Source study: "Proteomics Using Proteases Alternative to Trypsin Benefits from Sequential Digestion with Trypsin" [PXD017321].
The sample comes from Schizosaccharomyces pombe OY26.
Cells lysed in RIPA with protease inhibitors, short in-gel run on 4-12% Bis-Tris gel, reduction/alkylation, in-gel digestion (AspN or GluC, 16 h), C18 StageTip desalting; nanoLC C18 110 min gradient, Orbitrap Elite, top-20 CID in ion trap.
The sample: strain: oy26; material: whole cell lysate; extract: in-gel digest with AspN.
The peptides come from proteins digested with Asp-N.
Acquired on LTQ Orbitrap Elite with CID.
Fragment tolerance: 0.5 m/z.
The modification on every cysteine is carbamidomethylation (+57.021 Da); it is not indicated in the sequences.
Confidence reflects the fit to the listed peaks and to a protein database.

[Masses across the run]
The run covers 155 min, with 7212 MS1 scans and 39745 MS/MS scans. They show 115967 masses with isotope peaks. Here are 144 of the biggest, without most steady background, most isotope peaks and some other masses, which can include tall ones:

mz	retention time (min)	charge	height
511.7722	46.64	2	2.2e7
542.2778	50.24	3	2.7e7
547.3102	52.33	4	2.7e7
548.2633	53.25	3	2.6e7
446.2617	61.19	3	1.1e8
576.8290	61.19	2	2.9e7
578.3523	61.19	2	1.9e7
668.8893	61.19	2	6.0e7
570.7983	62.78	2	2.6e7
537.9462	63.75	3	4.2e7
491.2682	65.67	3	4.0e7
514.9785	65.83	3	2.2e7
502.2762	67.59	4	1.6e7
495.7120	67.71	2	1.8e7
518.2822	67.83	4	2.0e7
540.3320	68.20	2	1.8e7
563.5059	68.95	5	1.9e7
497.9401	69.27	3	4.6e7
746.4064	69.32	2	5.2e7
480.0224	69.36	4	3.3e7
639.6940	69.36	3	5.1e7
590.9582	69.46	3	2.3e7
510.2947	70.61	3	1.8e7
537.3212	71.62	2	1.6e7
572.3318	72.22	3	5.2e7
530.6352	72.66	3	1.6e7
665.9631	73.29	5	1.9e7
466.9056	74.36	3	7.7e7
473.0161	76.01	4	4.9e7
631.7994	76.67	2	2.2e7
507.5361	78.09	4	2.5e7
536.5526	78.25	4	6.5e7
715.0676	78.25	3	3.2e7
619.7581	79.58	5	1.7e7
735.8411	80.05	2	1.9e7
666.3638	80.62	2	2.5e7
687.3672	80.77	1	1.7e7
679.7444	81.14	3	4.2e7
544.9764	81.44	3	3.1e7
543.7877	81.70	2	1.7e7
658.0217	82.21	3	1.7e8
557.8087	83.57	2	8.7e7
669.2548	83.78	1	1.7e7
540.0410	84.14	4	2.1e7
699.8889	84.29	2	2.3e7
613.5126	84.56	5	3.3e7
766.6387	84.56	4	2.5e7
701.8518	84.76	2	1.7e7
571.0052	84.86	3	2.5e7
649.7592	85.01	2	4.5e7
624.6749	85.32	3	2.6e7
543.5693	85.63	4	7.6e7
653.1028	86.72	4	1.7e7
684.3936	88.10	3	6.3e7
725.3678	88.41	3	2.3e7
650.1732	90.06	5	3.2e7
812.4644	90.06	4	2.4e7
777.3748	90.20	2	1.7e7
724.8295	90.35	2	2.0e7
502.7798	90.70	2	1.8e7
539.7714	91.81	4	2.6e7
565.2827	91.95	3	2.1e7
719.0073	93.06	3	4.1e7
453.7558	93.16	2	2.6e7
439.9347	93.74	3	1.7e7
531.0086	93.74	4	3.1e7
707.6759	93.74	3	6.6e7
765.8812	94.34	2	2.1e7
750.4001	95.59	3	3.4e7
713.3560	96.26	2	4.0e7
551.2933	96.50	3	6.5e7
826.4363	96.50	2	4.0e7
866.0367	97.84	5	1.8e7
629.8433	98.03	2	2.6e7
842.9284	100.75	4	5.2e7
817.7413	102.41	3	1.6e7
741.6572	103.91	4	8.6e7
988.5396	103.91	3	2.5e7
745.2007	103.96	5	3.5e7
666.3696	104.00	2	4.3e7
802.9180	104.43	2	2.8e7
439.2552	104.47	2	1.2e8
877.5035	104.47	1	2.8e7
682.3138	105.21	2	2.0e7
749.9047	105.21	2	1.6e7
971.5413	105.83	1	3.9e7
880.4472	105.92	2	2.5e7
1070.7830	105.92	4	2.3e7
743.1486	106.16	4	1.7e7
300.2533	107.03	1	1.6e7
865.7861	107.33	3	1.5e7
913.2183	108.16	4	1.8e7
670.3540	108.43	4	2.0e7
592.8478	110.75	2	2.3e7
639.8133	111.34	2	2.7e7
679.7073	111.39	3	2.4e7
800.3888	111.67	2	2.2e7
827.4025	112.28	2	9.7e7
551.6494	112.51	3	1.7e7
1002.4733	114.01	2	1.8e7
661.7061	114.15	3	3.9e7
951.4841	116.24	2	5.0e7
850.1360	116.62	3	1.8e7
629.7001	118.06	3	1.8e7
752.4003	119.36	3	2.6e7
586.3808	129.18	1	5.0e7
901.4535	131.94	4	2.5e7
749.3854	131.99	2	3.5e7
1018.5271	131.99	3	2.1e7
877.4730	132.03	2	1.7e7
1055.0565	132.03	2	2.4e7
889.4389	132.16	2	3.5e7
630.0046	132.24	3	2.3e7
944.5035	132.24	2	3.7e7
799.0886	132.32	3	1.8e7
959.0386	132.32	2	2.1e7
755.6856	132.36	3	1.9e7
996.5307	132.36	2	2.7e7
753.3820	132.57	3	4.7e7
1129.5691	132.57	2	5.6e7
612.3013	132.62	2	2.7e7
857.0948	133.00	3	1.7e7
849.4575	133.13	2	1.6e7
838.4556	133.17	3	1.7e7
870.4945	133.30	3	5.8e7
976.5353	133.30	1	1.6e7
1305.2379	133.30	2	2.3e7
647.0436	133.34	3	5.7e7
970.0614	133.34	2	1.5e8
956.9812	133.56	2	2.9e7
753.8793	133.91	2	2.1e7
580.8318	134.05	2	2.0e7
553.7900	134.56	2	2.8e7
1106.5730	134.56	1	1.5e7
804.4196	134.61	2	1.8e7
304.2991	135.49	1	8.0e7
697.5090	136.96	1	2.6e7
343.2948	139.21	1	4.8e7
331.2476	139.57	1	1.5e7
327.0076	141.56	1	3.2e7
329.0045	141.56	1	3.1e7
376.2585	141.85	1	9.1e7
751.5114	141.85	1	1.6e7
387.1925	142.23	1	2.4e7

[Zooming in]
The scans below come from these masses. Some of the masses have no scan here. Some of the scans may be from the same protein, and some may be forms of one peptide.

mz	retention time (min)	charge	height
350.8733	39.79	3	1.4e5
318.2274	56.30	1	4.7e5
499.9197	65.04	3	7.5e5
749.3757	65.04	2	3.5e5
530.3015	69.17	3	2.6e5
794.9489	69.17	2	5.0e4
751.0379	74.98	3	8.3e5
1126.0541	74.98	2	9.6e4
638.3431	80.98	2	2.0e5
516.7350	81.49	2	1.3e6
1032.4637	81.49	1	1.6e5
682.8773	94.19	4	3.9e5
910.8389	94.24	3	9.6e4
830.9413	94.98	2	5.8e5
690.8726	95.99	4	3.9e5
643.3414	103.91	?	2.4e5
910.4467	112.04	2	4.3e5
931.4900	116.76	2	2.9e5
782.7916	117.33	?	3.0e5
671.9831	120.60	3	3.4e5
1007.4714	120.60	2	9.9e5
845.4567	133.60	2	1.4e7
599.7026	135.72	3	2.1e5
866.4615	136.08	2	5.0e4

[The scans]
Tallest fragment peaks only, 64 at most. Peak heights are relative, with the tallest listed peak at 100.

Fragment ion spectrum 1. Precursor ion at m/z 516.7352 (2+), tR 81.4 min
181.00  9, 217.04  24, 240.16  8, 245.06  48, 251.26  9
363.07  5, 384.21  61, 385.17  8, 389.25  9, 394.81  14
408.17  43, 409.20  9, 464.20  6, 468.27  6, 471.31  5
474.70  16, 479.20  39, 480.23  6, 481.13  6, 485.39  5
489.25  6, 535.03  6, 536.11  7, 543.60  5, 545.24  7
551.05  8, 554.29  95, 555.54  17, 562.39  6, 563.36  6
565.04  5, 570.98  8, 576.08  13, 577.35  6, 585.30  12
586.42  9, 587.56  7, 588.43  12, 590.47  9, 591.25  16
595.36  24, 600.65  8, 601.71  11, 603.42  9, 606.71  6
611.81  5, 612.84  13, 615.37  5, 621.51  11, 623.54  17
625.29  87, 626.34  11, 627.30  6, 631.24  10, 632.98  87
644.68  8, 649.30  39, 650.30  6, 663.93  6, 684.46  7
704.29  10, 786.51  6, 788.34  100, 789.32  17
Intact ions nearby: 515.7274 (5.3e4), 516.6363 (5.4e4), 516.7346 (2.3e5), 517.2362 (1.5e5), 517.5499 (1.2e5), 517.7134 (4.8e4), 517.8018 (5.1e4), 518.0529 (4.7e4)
Best match: DEYAGIHLD 99%
From: Protein arg11, mitochondrial (arg11, P31318)
Peak identities:
384.21,y3
554.29,y5
625.29,y6
788.34,y7
394.81,y7^2+
245.06,b2
408.17,b3
479.20,b4
536.11,b5
649.30,b6
631.24,b6-18
217.04,a2
385.17,y3 isotope
409.20,b3 isotope
480.23,b4 isotope
626.34,y6 isotope
650.30,b6 isotope
789.32,y7 isotope

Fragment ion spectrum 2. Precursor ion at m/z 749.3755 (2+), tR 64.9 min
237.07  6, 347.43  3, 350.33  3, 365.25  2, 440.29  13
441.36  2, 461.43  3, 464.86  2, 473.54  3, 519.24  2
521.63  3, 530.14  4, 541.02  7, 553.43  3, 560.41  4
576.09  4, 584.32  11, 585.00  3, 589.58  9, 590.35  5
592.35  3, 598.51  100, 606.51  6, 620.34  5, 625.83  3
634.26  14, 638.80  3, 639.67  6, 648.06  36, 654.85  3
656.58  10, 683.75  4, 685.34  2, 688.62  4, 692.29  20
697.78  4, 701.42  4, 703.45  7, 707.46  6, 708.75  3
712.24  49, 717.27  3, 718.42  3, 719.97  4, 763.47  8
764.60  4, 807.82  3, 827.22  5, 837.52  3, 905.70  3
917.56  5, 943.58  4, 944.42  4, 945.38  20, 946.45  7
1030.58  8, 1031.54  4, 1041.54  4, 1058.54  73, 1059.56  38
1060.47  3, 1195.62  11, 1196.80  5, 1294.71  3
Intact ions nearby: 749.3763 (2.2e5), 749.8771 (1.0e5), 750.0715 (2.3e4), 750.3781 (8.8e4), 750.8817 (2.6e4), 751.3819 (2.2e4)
Best match: DRYNGEPLIHVQG 99%
From: Protein arg11, mitochondrial (arg11, P31318)
Peak identities:
440.29,y4
553.43,y5
763.47,y7
692.29,y12^2+
945.38,b8
1058.54,b9
1195.62,b10
598.51,b10^2+
1294.71,b11
648.06,b11^2+
712.24,b12^2+
717.27,b6-18
1041.54,b9-17
1030.58,a9
441.36,y4 isotope
764.60,y7 isotope
946.45,b8 isotope
1059.56,b9 isotope
1196.80,b10 isotope

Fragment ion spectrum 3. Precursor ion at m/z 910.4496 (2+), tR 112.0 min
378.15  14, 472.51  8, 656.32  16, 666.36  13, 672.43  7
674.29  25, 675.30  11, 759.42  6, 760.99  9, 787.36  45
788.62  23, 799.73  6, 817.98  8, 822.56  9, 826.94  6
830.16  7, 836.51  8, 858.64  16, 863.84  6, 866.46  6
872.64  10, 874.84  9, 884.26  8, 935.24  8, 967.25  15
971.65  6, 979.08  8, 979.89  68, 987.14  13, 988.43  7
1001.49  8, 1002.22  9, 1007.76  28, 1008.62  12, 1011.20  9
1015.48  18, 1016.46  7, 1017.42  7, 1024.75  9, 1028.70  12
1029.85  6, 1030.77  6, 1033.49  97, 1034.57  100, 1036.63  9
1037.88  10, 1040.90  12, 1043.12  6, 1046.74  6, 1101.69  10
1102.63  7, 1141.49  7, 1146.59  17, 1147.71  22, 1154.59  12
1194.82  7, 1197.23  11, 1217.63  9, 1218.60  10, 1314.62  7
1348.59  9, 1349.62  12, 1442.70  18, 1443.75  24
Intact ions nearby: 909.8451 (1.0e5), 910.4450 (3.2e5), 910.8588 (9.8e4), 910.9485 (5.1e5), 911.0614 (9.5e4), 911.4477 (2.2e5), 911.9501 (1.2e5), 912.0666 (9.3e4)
Best match: DAWVMALPNGVCKPYV 99%
From: Protein arg11, mitochondrial (arg11, P31318)
Peak identities:
378.15,y3
666.36,y5
822.56,y7
1033.49,y9
1146.59,y10
1217.63,y11
1348.59,y12
674.29,b6
787.36,b7
1154.59,b11
1314.62,b12
1442.70,b13
1015.48,y9-18
656.32,b6-18
866.46,b8-18
759.42,a7
675.30,b6 isotope

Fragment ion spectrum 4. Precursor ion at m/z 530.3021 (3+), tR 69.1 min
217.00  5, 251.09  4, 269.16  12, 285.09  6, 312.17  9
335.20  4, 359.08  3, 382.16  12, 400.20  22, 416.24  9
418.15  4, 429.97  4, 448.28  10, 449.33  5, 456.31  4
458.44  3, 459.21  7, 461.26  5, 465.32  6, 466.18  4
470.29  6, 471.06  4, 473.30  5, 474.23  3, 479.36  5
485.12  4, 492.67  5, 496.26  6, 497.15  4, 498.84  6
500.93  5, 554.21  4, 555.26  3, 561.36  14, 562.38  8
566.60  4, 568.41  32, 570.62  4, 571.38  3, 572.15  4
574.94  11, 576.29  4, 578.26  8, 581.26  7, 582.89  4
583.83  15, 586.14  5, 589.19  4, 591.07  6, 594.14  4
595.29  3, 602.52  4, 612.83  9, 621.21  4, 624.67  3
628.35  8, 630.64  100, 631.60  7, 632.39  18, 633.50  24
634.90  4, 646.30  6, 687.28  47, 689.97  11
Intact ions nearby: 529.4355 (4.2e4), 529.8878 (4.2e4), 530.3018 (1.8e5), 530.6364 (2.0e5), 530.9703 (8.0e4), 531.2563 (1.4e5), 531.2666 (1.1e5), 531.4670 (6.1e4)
Best match: DTLPRTSSVAIISTK 99%
From: Protein arg11, mitochondrial (arg11, P31318)
Peak identities:
335.20,y3
448.28,y4
561.36,y5
632.39,y6
630.64,y12^2+
687.28,y13^2+
217.00,b2
628.35,b12^2+
312.17,b3-18

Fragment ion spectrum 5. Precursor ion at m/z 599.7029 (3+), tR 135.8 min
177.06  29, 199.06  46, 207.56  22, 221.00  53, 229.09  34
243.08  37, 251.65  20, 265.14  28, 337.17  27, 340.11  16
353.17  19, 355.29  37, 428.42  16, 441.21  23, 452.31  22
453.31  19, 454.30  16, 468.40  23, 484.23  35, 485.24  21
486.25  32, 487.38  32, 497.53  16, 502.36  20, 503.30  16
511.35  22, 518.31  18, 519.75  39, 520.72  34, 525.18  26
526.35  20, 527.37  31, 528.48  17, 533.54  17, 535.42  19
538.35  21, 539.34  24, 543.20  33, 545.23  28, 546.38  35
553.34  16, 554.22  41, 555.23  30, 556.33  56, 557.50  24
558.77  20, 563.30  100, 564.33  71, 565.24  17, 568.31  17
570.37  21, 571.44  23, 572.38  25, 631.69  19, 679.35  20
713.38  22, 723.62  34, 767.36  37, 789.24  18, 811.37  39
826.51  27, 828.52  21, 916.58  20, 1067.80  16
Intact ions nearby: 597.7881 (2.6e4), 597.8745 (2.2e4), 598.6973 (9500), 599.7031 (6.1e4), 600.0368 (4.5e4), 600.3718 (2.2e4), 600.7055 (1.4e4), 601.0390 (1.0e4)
Best match: unknown

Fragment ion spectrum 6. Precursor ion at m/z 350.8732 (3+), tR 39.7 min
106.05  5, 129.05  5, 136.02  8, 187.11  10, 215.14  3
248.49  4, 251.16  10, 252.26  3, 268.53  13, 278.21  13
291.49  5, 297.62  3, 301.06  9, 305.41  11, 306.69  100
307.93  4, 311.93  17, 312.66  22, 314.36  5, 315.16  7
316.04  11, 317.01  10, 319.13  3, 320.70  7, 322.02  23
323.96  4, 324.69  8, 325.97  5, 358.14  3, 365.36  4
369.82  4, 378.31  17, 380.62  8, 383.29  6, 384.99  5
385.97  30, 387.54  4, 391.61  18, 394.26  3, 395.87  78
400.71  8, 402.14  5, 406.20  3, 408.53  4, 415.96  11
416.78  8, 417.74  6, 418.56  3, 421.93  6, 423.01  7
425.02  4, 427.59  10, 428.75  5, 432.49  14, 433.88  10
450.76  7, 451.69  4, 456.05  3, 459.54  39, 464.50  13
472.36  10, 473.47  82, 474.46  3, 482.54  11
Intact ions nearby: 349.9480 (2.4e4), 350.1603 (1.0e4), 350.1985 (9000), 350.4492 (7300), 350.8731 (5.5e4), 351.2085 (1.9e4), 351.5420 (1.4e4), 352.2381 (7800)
Best match: DRKLRIYS 35%; or anything else 65%
From: Protein arg11, mitochondrial (arg11, P31318), if the peptide is right
Peak identities:
106.05,y1
391.61,b6^2+
473.47,b7^2+
251.16,y2-18
136.02,imm. Y

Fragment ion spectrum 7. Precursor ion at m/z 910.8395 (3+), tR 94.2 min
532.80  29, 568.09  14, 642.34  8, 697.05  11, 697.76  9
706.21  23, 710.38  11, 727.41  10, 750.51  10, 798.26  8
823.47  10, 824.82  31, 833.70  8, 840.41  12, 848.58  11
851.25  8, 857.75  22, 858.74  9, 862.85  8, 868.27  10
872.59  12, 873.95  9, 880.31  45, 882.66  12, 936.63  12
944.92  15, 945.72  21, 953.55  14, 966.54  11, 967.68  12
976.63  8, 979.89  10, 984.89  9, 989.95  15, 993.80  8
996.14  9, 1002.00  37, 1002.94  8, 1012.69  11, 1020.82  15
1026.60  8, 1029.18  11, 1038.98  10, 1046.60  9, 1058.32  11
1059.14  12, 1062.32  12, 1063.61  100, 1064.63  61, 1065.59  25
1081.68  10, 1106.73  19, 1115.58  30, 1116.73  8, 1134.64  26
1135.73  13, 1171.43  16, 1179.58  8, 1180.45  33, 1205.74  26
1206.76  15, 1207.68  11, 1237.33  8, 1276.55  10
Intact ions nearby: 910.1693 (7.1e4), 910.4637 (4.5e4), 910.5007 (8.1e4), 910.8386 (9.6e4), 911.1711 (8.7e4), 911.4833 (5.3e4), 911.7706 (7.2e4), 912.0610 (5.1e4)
Best match: DAALENLIIQKNSLAAPSESLKQFK selected as M+2 90%; or DAALENLIIQKN[Deamidated]SLAAPSESLKQFK selected as M+1 5%
The 1 Da shift has two readings: isotope or deamidation.
From: Protein arg11, mitochondrial (arg11, P31318)
Peak identities (top candidate):
750.51,y6
966.54,y8
1063.61,y9
1134.64,y10
1205.74,y11
1002.00,y18^2+
1058.32,y19^2+
1179.58,y21^2+
727.41,b7
840.41,b8
953.55,b9
1081.68,b10
798.26,b15^2+
833.70,b16^2+
1046.60,y9-17
710.38,b7-17
823.47,b8-17
706.21,b13^2+ or y19^3+
824.82,y15^2+ or y22^3+
1064.63,y9 isotope
1135.73,y10 isotope
1206.76,y11 isotope

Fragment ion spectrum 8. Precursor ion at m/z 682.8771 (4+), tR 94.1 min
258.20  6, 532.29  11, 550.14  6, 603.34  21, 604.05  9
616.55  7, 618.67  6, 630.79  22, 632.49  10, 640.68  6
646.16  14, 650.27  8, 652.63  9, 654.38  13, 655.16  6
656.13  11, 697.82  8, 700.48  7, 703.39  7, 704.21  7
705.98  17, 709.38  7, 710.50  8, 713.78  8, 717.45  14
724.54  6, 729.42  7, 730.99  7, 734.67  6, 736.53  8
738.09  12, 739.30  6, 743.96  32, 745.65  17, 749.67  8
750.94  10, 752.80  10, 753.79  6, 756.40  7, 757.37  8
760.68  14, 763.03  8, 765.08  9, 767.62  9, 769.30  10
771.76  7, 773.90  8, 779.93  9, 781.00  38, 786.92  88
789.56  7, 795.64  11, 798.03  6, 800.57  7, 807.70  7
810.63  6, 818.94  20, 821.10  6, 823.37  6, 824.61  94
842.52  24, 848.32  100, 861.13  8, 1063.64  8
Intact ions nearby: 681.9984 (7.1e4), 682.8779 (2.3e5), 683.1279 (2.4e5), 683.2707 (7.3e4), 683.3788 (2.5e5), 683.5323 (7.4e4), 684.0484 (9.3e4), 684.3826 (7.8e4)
Best match: DAALENLIIQKNSLAAPSESLKQFK 99%
From: Protein arg11, mitochondrial (arg11, P31318)
Peak identities:
603.34,y11^2+
703.39,y13^2+
760.68,y14^2+
743.96,y20^3+
786.92,y21^3+
848.32,y23^3+
258.20,b3
798.03,b15^2+
781.00,y21-18^3+
709.38,b7-18
823.37,b8-17
532.29,y4-18 or y9^2+
705.98,b13^2+ or y19^3+
824.61,y15^2+ or y22^3+

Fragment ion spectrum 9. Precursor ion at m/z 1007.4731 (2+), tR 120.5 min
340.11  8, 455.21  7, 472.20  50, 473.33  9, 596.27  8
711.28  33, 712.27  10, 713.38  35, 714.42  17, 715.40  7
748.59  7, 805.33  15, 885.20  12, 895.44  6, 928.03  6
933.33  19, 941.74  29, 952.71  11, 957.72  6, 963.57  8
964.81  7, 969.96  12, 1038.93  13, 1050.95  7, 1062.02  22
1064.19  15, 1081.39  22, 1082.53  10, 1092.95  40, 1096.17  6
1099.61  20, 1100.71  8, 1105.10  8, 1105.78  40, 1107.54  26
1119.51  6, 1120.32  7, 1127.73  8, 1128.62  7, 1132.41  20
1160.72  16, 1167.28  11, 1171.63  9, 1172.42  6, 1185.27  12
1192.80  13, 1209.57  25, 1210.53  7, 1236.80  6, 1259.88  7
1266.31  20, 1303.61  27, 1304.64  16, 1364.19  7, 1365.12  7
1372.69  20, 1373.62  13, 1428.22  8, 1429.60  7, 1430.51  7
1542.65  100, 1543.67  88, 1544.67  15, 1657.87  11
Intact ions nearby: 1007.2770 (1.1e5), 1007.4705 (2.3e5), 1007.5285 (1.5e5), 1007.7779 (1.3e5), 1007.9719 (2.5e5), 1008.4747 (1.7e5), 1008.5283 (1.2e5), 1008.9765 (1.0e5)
Best match: DYRFEPSWQYGLPELN 99%
From: Protein arg11, mitochondrial (arg11, P31318)
Peak identities:
472.20,y4
805.33,y7
933.33,y8
1119.51,y9
1303.61,y11
711.28,b5
895.44,b7
1081.39,b8
1209.57,b9
1372.69,b10
1429.60,b11
1542.65,b12
455.21,y4-17
473.33,y4 isotope
712.27,b5 isotope
1082.53,b8 isotope
1210.53,b9 isotope
1304.64,y11 isotope
1373.62,b10 isotope
1430.51,b11 isotope
1543.67,b12 isotope

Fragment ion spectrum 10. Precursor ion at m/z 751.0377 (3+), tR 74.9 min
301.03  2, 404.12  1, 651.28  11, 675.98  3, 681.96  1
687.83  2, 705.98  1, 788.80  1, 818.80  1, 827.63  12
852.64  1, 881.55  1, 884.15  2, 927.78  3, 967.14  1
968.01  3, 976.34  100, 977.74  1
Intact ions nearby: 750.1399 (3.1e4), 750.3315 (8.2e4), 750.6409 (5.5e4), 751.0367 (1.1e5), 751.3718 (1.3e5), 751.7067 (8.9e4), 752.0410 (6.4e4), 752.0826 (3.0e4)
Best match: DGQPSIFGVSGYSGAGTKPSPKN 60%; or anything else 40%
From: Protein arg11, mitochondrial (arg11, P31318), if the peptide is right
Peak identities:
675.98,y14^2+
827.63,y17^2+
884.15,y18^2+
927.78,y19^2+
976.34,y20^2+
651.28,y20^3+
687.83,y21-18^3+

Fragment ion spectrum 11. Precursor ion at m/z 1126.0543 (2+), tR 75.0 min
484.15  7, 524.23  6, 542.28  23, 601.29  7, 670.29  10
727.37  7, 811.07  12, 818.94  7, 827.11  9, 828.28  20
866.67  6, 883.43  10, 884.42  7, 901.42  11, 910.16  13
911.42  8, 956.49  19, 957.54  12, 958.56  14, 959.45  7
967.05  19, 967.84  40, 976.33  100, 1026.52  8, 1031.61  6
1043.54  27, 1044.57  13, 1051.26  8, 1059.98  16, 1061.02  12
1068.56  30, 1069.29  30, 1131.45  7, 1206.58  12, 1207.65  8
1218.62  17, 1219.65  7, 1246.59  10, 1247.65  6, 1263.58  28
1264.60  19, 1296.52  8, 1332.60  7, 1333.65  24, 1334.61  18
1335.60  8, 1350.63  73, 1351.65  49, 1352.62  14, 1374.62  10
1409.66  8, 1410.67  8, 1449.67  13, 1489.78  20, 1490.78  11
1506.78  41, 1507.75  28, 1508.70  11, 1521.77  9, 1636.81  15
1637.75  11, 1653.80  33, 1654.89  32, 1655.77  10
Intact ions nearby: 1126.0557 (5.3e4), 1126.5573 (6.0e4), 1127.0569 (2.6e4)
Best match: DGQPSIFGVSGYSGAGTKPSPKN 99%
From: Protein arg11, mitochondrial (arg11, P31318)
Peak identities:
542.28,y5
670.29,y6
956.49,y10
1043.54,y11
1206.58,y12
1263.58,y13
1350.63,y14
1449.67,y15
1506.78,y16
1653.80,y17
976.33,y20^2+
1068.56,y22^2+
901.42,b9
1352.62,b14
524.23,y5-18
1026.52,y11-17
1246.59,y13-17
1332.60,y14-18
1333.65,y14-17
1489.78,y16-17
1636.81,y17-17
727.37,b7-18
883.43,b9-18
957.54,y10 isotope
1044.57,y11 isotope
1207.65,y12 isotope
1247.65,y13-17 isotope
1264.60,y13 isotope
1351.65,y14 isotope
1490.78,y16-17 isotope
1507.75,y16 isotope
1637.75,y17-17 isotope
1654.89,y17 isotope

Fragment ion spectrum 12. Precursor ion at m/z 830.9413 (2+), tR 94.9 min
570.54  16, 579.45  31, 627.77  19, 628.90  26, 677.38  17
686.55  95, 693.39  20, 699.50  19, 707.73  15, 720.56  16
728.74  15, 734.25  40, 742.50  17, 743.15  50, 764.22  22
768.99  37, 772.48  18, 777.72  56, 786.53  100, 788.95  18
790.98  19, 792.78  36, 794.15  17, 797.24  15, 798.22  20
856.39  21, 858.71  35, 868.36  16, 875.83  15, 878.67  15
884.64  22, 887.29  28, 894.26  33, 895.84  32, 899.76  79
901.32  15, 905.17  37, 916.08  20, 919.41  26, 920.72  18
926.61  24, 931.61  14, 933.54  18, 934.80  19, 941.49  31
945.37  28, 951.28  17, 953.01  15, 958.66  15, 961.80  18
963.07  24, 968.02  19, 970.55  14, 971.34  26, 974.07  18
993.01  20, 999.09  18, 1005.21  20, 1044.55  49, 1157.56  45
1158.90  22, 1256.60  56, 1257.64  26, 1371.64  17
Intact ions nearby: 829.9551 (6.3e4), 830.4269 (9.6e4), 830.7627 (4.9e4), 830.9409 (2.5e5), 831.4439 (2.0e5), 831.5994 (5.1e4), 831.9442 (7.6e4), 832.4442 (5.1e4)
Best match: DALTSANGKSVIVDLSA 99%
From: Protein arg11, mitochondrial (arg11, P31318)
Peak identities:
931.61,y9
945.37,b10
1044.55,b11
1157.56,b12
579.45,b12^2+
1256.60,b13
1371.64,b14
686.55,b14^2+
786.53,b16^2+
970.55,y10-18
1257.64,b13 isotope

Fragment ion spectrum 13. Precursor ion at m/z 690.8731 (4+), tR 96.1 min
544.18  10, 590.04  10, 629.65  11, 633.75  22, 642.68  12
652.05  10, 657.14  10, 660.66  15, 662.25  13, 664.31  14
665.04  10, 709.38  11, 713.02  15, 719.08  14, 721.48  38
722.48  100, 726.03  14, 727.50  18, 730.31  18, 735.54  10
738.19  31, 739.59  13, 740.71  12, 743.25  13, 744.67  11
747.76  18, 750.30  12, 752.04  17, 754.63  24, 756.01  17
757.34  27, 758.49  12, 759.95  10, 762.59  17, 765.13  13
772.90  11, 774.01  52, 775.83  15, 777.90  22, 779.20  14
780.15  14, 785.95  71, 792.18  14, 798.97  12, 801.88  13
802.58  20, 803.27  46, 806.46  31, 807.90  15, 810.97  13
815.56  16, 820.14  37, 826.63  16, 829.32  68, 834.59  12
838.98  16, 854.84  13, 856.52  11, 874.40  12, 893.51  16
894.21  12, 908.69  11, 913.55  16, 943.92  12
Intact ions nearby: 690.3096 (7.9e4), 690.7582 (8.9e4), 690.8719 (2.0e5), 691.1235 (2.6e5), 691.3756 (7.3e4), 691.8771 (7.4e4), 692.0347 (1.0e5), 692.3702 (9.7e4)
Best match: DLQKELFTESGAGTLISRGFVINKH 90%
From: Protein arg11, mitochondrial (arg11, P31318)
Peak identities:
757.34,y6
721.48,y13^2+
785.95,y15^2+
829.32,y16^2+
893.51,y17^2+
727.50,b6
874.40,b7
758.49,y6 isotope

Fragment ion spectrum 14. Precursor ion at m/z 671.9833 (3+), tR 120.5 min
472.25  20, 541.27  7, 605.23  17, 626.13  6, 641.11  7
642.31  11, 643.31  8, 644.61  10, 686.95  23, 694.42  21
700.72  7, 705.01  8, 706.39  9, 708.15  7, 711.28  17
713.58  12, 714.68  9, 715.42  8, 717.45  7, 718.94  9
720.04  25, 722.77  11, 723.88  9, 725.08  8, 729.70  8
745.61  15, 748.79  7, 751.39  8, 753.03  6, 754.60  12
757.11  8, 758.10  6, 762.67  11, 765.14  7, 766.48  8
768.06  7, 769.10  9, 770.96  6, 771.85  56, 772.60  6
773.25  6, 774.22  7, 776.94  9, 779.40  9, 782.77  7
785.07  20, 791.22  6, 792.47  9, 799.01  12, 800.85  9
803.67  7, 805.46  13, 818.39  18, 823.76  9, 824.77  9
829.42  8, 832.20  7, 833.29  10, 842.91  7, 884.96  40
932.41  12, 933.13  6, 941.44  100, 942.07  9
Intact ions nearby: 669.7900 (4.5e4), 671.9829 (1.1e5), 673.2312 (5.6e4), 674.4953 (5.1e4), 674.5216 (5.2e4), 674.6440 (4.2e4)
Same neutral mass as scan 9, in a different charge state and at about the same time. The peaks in common include that scan's b5, y4 and y7.
Best match: DYRFEPSWQYGLPELN 99%
From: Protein arg11, mitochondrial (arg11, P31318)
Peak identities:
472.25,y4
642.31,y6
805.46,y7
711.28,b5
541.27,b8^2+
605.23,b9^2+
686.95,b10^2+
715.42,b11^2+
771.85,b12^2+
884.96,b14^2+
941.44,b15^2+

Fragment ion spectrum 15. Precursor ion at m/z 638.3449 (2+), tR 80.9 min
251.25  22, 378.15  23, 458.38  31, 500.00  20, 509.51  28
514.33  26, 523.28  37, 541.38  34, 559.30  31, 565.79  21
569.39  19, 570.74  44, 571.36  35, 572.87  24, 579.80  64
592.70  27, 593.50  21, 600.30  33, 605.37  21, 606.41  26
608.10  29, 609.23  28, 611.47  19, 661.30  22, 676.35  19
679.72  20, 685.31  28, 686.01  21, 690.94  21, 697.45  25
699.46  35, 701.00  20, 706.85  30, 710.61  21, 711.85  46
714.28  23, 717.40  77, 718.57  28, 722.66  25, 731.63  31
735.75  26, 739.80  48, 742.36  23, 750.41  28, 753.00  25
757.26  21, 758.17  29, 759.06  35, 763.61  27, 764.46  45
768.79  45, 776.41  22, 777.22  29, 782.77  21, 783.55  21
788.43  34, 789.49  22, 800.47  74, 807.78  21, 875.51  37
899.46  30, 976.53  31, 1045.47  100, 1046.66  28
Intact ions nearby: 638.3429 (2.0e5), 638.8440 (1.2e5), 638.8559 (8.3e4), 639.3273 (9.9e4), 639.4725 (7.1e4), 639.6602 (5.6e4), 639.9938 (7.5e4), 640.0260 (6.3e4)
Best match: DALTSAN[Deamidated]GKSVIV 90%
From: Protein arg11, mitochondrial (arg11, P31318)
Peak identities:
717.40,y7
788.43,y8
875.51,y9
976.53,y10
559.30,b6
1045.47,b11
523.28,b11^2+
579.80,b12^2+
714.28,b8-17
718.57,y7 isotope
789.49,y8 isotope
1046.66,b11 isotope

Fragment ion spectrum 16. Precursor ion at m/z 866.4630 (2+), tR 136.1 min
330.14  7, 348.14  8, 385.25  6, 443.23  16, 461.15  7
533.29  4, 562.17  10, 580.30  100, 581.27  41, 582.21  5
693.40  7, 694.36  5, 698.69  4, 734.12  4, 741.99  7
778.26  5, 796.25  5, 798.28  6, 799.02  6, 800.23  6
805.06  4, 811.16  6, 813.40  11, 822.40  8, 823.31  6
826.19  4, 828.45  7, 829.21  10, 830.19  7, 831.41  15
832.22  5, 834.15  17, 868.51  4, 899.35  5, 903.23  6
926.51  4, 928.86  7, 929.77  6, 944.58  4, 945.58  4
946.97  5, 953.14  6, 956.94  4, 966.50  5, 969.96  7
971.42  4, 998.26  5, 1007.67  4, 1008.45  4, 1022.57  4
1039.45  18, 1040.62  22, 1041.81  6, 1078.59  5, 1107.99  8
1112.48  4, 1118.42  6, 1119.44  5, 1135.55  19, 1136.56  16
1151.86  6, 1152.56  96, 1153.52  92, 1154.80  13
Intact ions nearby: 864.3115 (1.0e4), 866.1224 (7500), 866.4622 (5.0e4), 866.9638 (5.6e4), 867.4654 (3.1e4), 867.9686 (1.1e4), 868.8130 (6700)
Best match: [Acetyl]-DLNVLTNNLIPYSLT 35%; or anything else 65%
From: Protein arg11, mitochondrial (arg11, P31318), if the peptide is right
Peak identities:
580.30,y5
693.40,y6
1135.55,y10
385.25,b3
926.51,b8
1039.45,b9
1152.56,b10
562.17,y5-18
1022.57,b9-17
581.27,y5 isotope
1136.56,y10 isotope

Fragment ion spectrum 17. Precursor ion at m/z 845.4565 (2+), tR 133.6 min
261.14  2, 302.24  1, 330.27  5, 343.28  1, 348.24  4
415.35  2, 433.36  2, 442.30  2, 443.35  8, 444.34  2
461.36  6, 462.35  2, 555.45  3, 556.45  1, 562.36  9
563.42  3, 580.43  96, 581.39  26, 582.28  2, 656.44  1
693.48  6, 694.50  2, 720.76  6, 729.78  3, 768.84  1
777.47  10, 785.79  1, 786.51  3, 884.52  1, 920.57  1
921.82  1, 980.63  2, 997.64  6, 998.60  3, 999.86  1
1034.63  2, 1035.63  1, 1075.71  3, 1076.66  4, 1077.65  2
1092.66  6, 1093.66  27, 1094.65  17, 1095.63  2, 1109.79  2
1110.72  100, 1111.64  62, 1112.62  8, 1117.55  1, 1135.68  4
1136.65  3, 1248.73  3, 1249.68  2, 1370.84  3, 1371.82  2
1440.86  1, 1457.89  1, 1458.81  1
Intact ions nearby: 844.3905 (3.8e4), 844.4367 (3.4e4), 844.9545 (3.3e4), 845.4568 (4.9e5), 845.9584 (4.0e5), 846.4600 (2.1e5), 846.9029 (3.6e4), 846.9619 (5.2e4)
Best match: DLNVLTNNLIPYSLT 99%
From: Protein arg11, mitochondrial (arg11, P31318)
Peak identities:
580.43,y5
693.48,y6
1135.68,y10
1248.73,y11
343.28,b3
442.30,b4
555.45,b5
656.44,b6
884.52,b8
997.64,b9
1110.72,b10
1370.84,b12
1457.89,b13
562.36,y5-18
980.63,b9-17
1092.66,b10-18
1093.66,b10-17
1440.86,b13-17
563.42,y5-18 isotope
581.39,y5 isotope
694.50,y6 isotope
998.60,b9 isotope
1094.65,b10-17 isotope
1111.64,b10 isotope
1136.65,y10 isotope
1249.68,y11 isotope
1371.82,b12 isotope
1458.81,b13 isotope

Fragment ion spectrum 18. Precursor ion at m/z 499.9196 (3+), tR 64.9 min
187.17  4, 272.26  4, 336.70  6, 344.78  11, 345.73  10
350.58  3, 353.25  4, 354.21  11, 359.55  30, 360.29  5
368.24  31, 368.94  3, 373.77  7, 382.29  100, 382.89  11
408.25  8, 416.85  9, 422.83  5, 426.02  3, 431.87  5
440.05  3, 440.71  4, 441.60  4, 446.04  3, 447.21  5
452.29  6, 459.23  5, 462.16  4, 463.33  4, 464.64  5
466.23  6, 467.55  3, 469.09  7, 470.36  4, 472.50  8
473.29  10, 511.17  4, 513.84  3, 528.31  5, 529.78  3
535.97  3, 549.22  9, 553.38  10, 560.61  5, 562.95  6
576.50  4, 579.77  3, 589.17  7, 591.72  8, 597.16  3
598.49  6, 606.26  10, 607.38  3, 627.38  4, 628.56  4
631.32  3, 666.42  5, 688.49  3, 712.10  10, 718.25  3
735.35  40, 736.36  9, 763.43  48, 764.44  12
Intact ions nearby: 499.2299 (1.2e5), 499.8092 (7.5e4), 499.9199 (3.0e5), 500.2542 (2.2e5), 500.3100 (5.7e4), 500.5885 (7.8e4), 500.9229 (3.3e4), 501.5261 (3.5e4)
The same neutral mass as scan 2, in a different charge state and at about the same time. Shared peaks include that scan's b12^2+, y5 and y7.
Best match: DRYNGEPLIHVQG 99%
From: Protein arg11, mitochondrial (arg11, P31318)
Peak identities:
553.38,y5
666.42,y6
763.43,y7
382.29,y7^2+
549.22,b4
606.26,b5
735.35,b6
368.24,b6^2+
416.85,b7^2+
473.29,b8^2+
529.78,b9^2+
712.10,b12^2+
607.38,b5 isotope
736.36,b6 isotope
764.44,y7 isotope

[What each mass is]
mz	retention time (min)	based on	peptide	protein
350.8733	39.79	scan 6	DRKLRIYS (only a guess)	arg11, if the peptide is right
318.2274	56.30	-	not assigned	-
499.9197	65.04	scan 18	DRYNGEPLIHVQG	arg11
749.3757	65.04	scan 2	DRYNGEPLIHVQG	arg11
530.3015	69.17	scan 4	DTLPRTSSVAIISTK	arg11
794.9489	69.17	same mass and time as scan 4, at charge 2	DTLPRTSSVAIISTK	arg11
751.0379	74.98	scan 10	DGQPSIFGVSGYSGAGTKPSPKN (uncertain)	arg11, if the peptide is right
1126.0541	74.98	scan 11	DGQPSIFGVSGYSGAGTKPSPKN	arg11
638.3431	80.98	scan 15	DALTSAN[Deamidated]GKSVIV	arg11
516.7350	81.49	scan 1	DEYAGIHLD	arg11
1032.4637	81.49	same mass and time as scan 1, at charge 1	DEYAGIHLD	arg11
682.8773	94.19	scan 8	DAALENLIIQKNSLAAPSESLKQFK	arg11
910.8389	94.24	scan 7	DAALENLIIQKNSLAAPSESLKQFK selected as M+2	arg11
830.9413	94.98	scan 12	DALTSANGKSVIVDLSA	arg11
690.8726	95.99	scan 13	DLQKELFTESGAGTLISRGFVINKH	arg11
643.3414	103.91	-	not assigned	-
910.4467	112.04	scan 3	DAWVMALPNGVCKPYV	arg11
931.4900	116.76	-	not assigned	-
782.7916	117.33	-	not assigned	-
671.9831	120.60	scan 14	DYRFEPSWQYGLPELN	arg11
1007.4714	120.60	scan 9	DYRFEPSWQYGLPELN	arg11
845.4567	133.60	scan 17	DLNVLTNNLIPYSLT	arg11
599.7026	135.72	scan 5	not assigned	-
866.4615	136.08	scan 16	[Acetyl]-DLNVLTNNLIPYSLT (only a guess)	arg11, if the peptide is right

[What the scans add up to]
- Scans 1, 2, 3, 4, 7, 8, 9, 11, 12, 13, 14, 15, 17 and 18: 11 peptides of Protein arg11, mitochondrial (arg11, P31318). These scans cover residues 312-351, 359-383, 639-687, 720-757, 809-821 and 877-885 of its 885 residues. Scans 6, 10 and 16 may belong here too.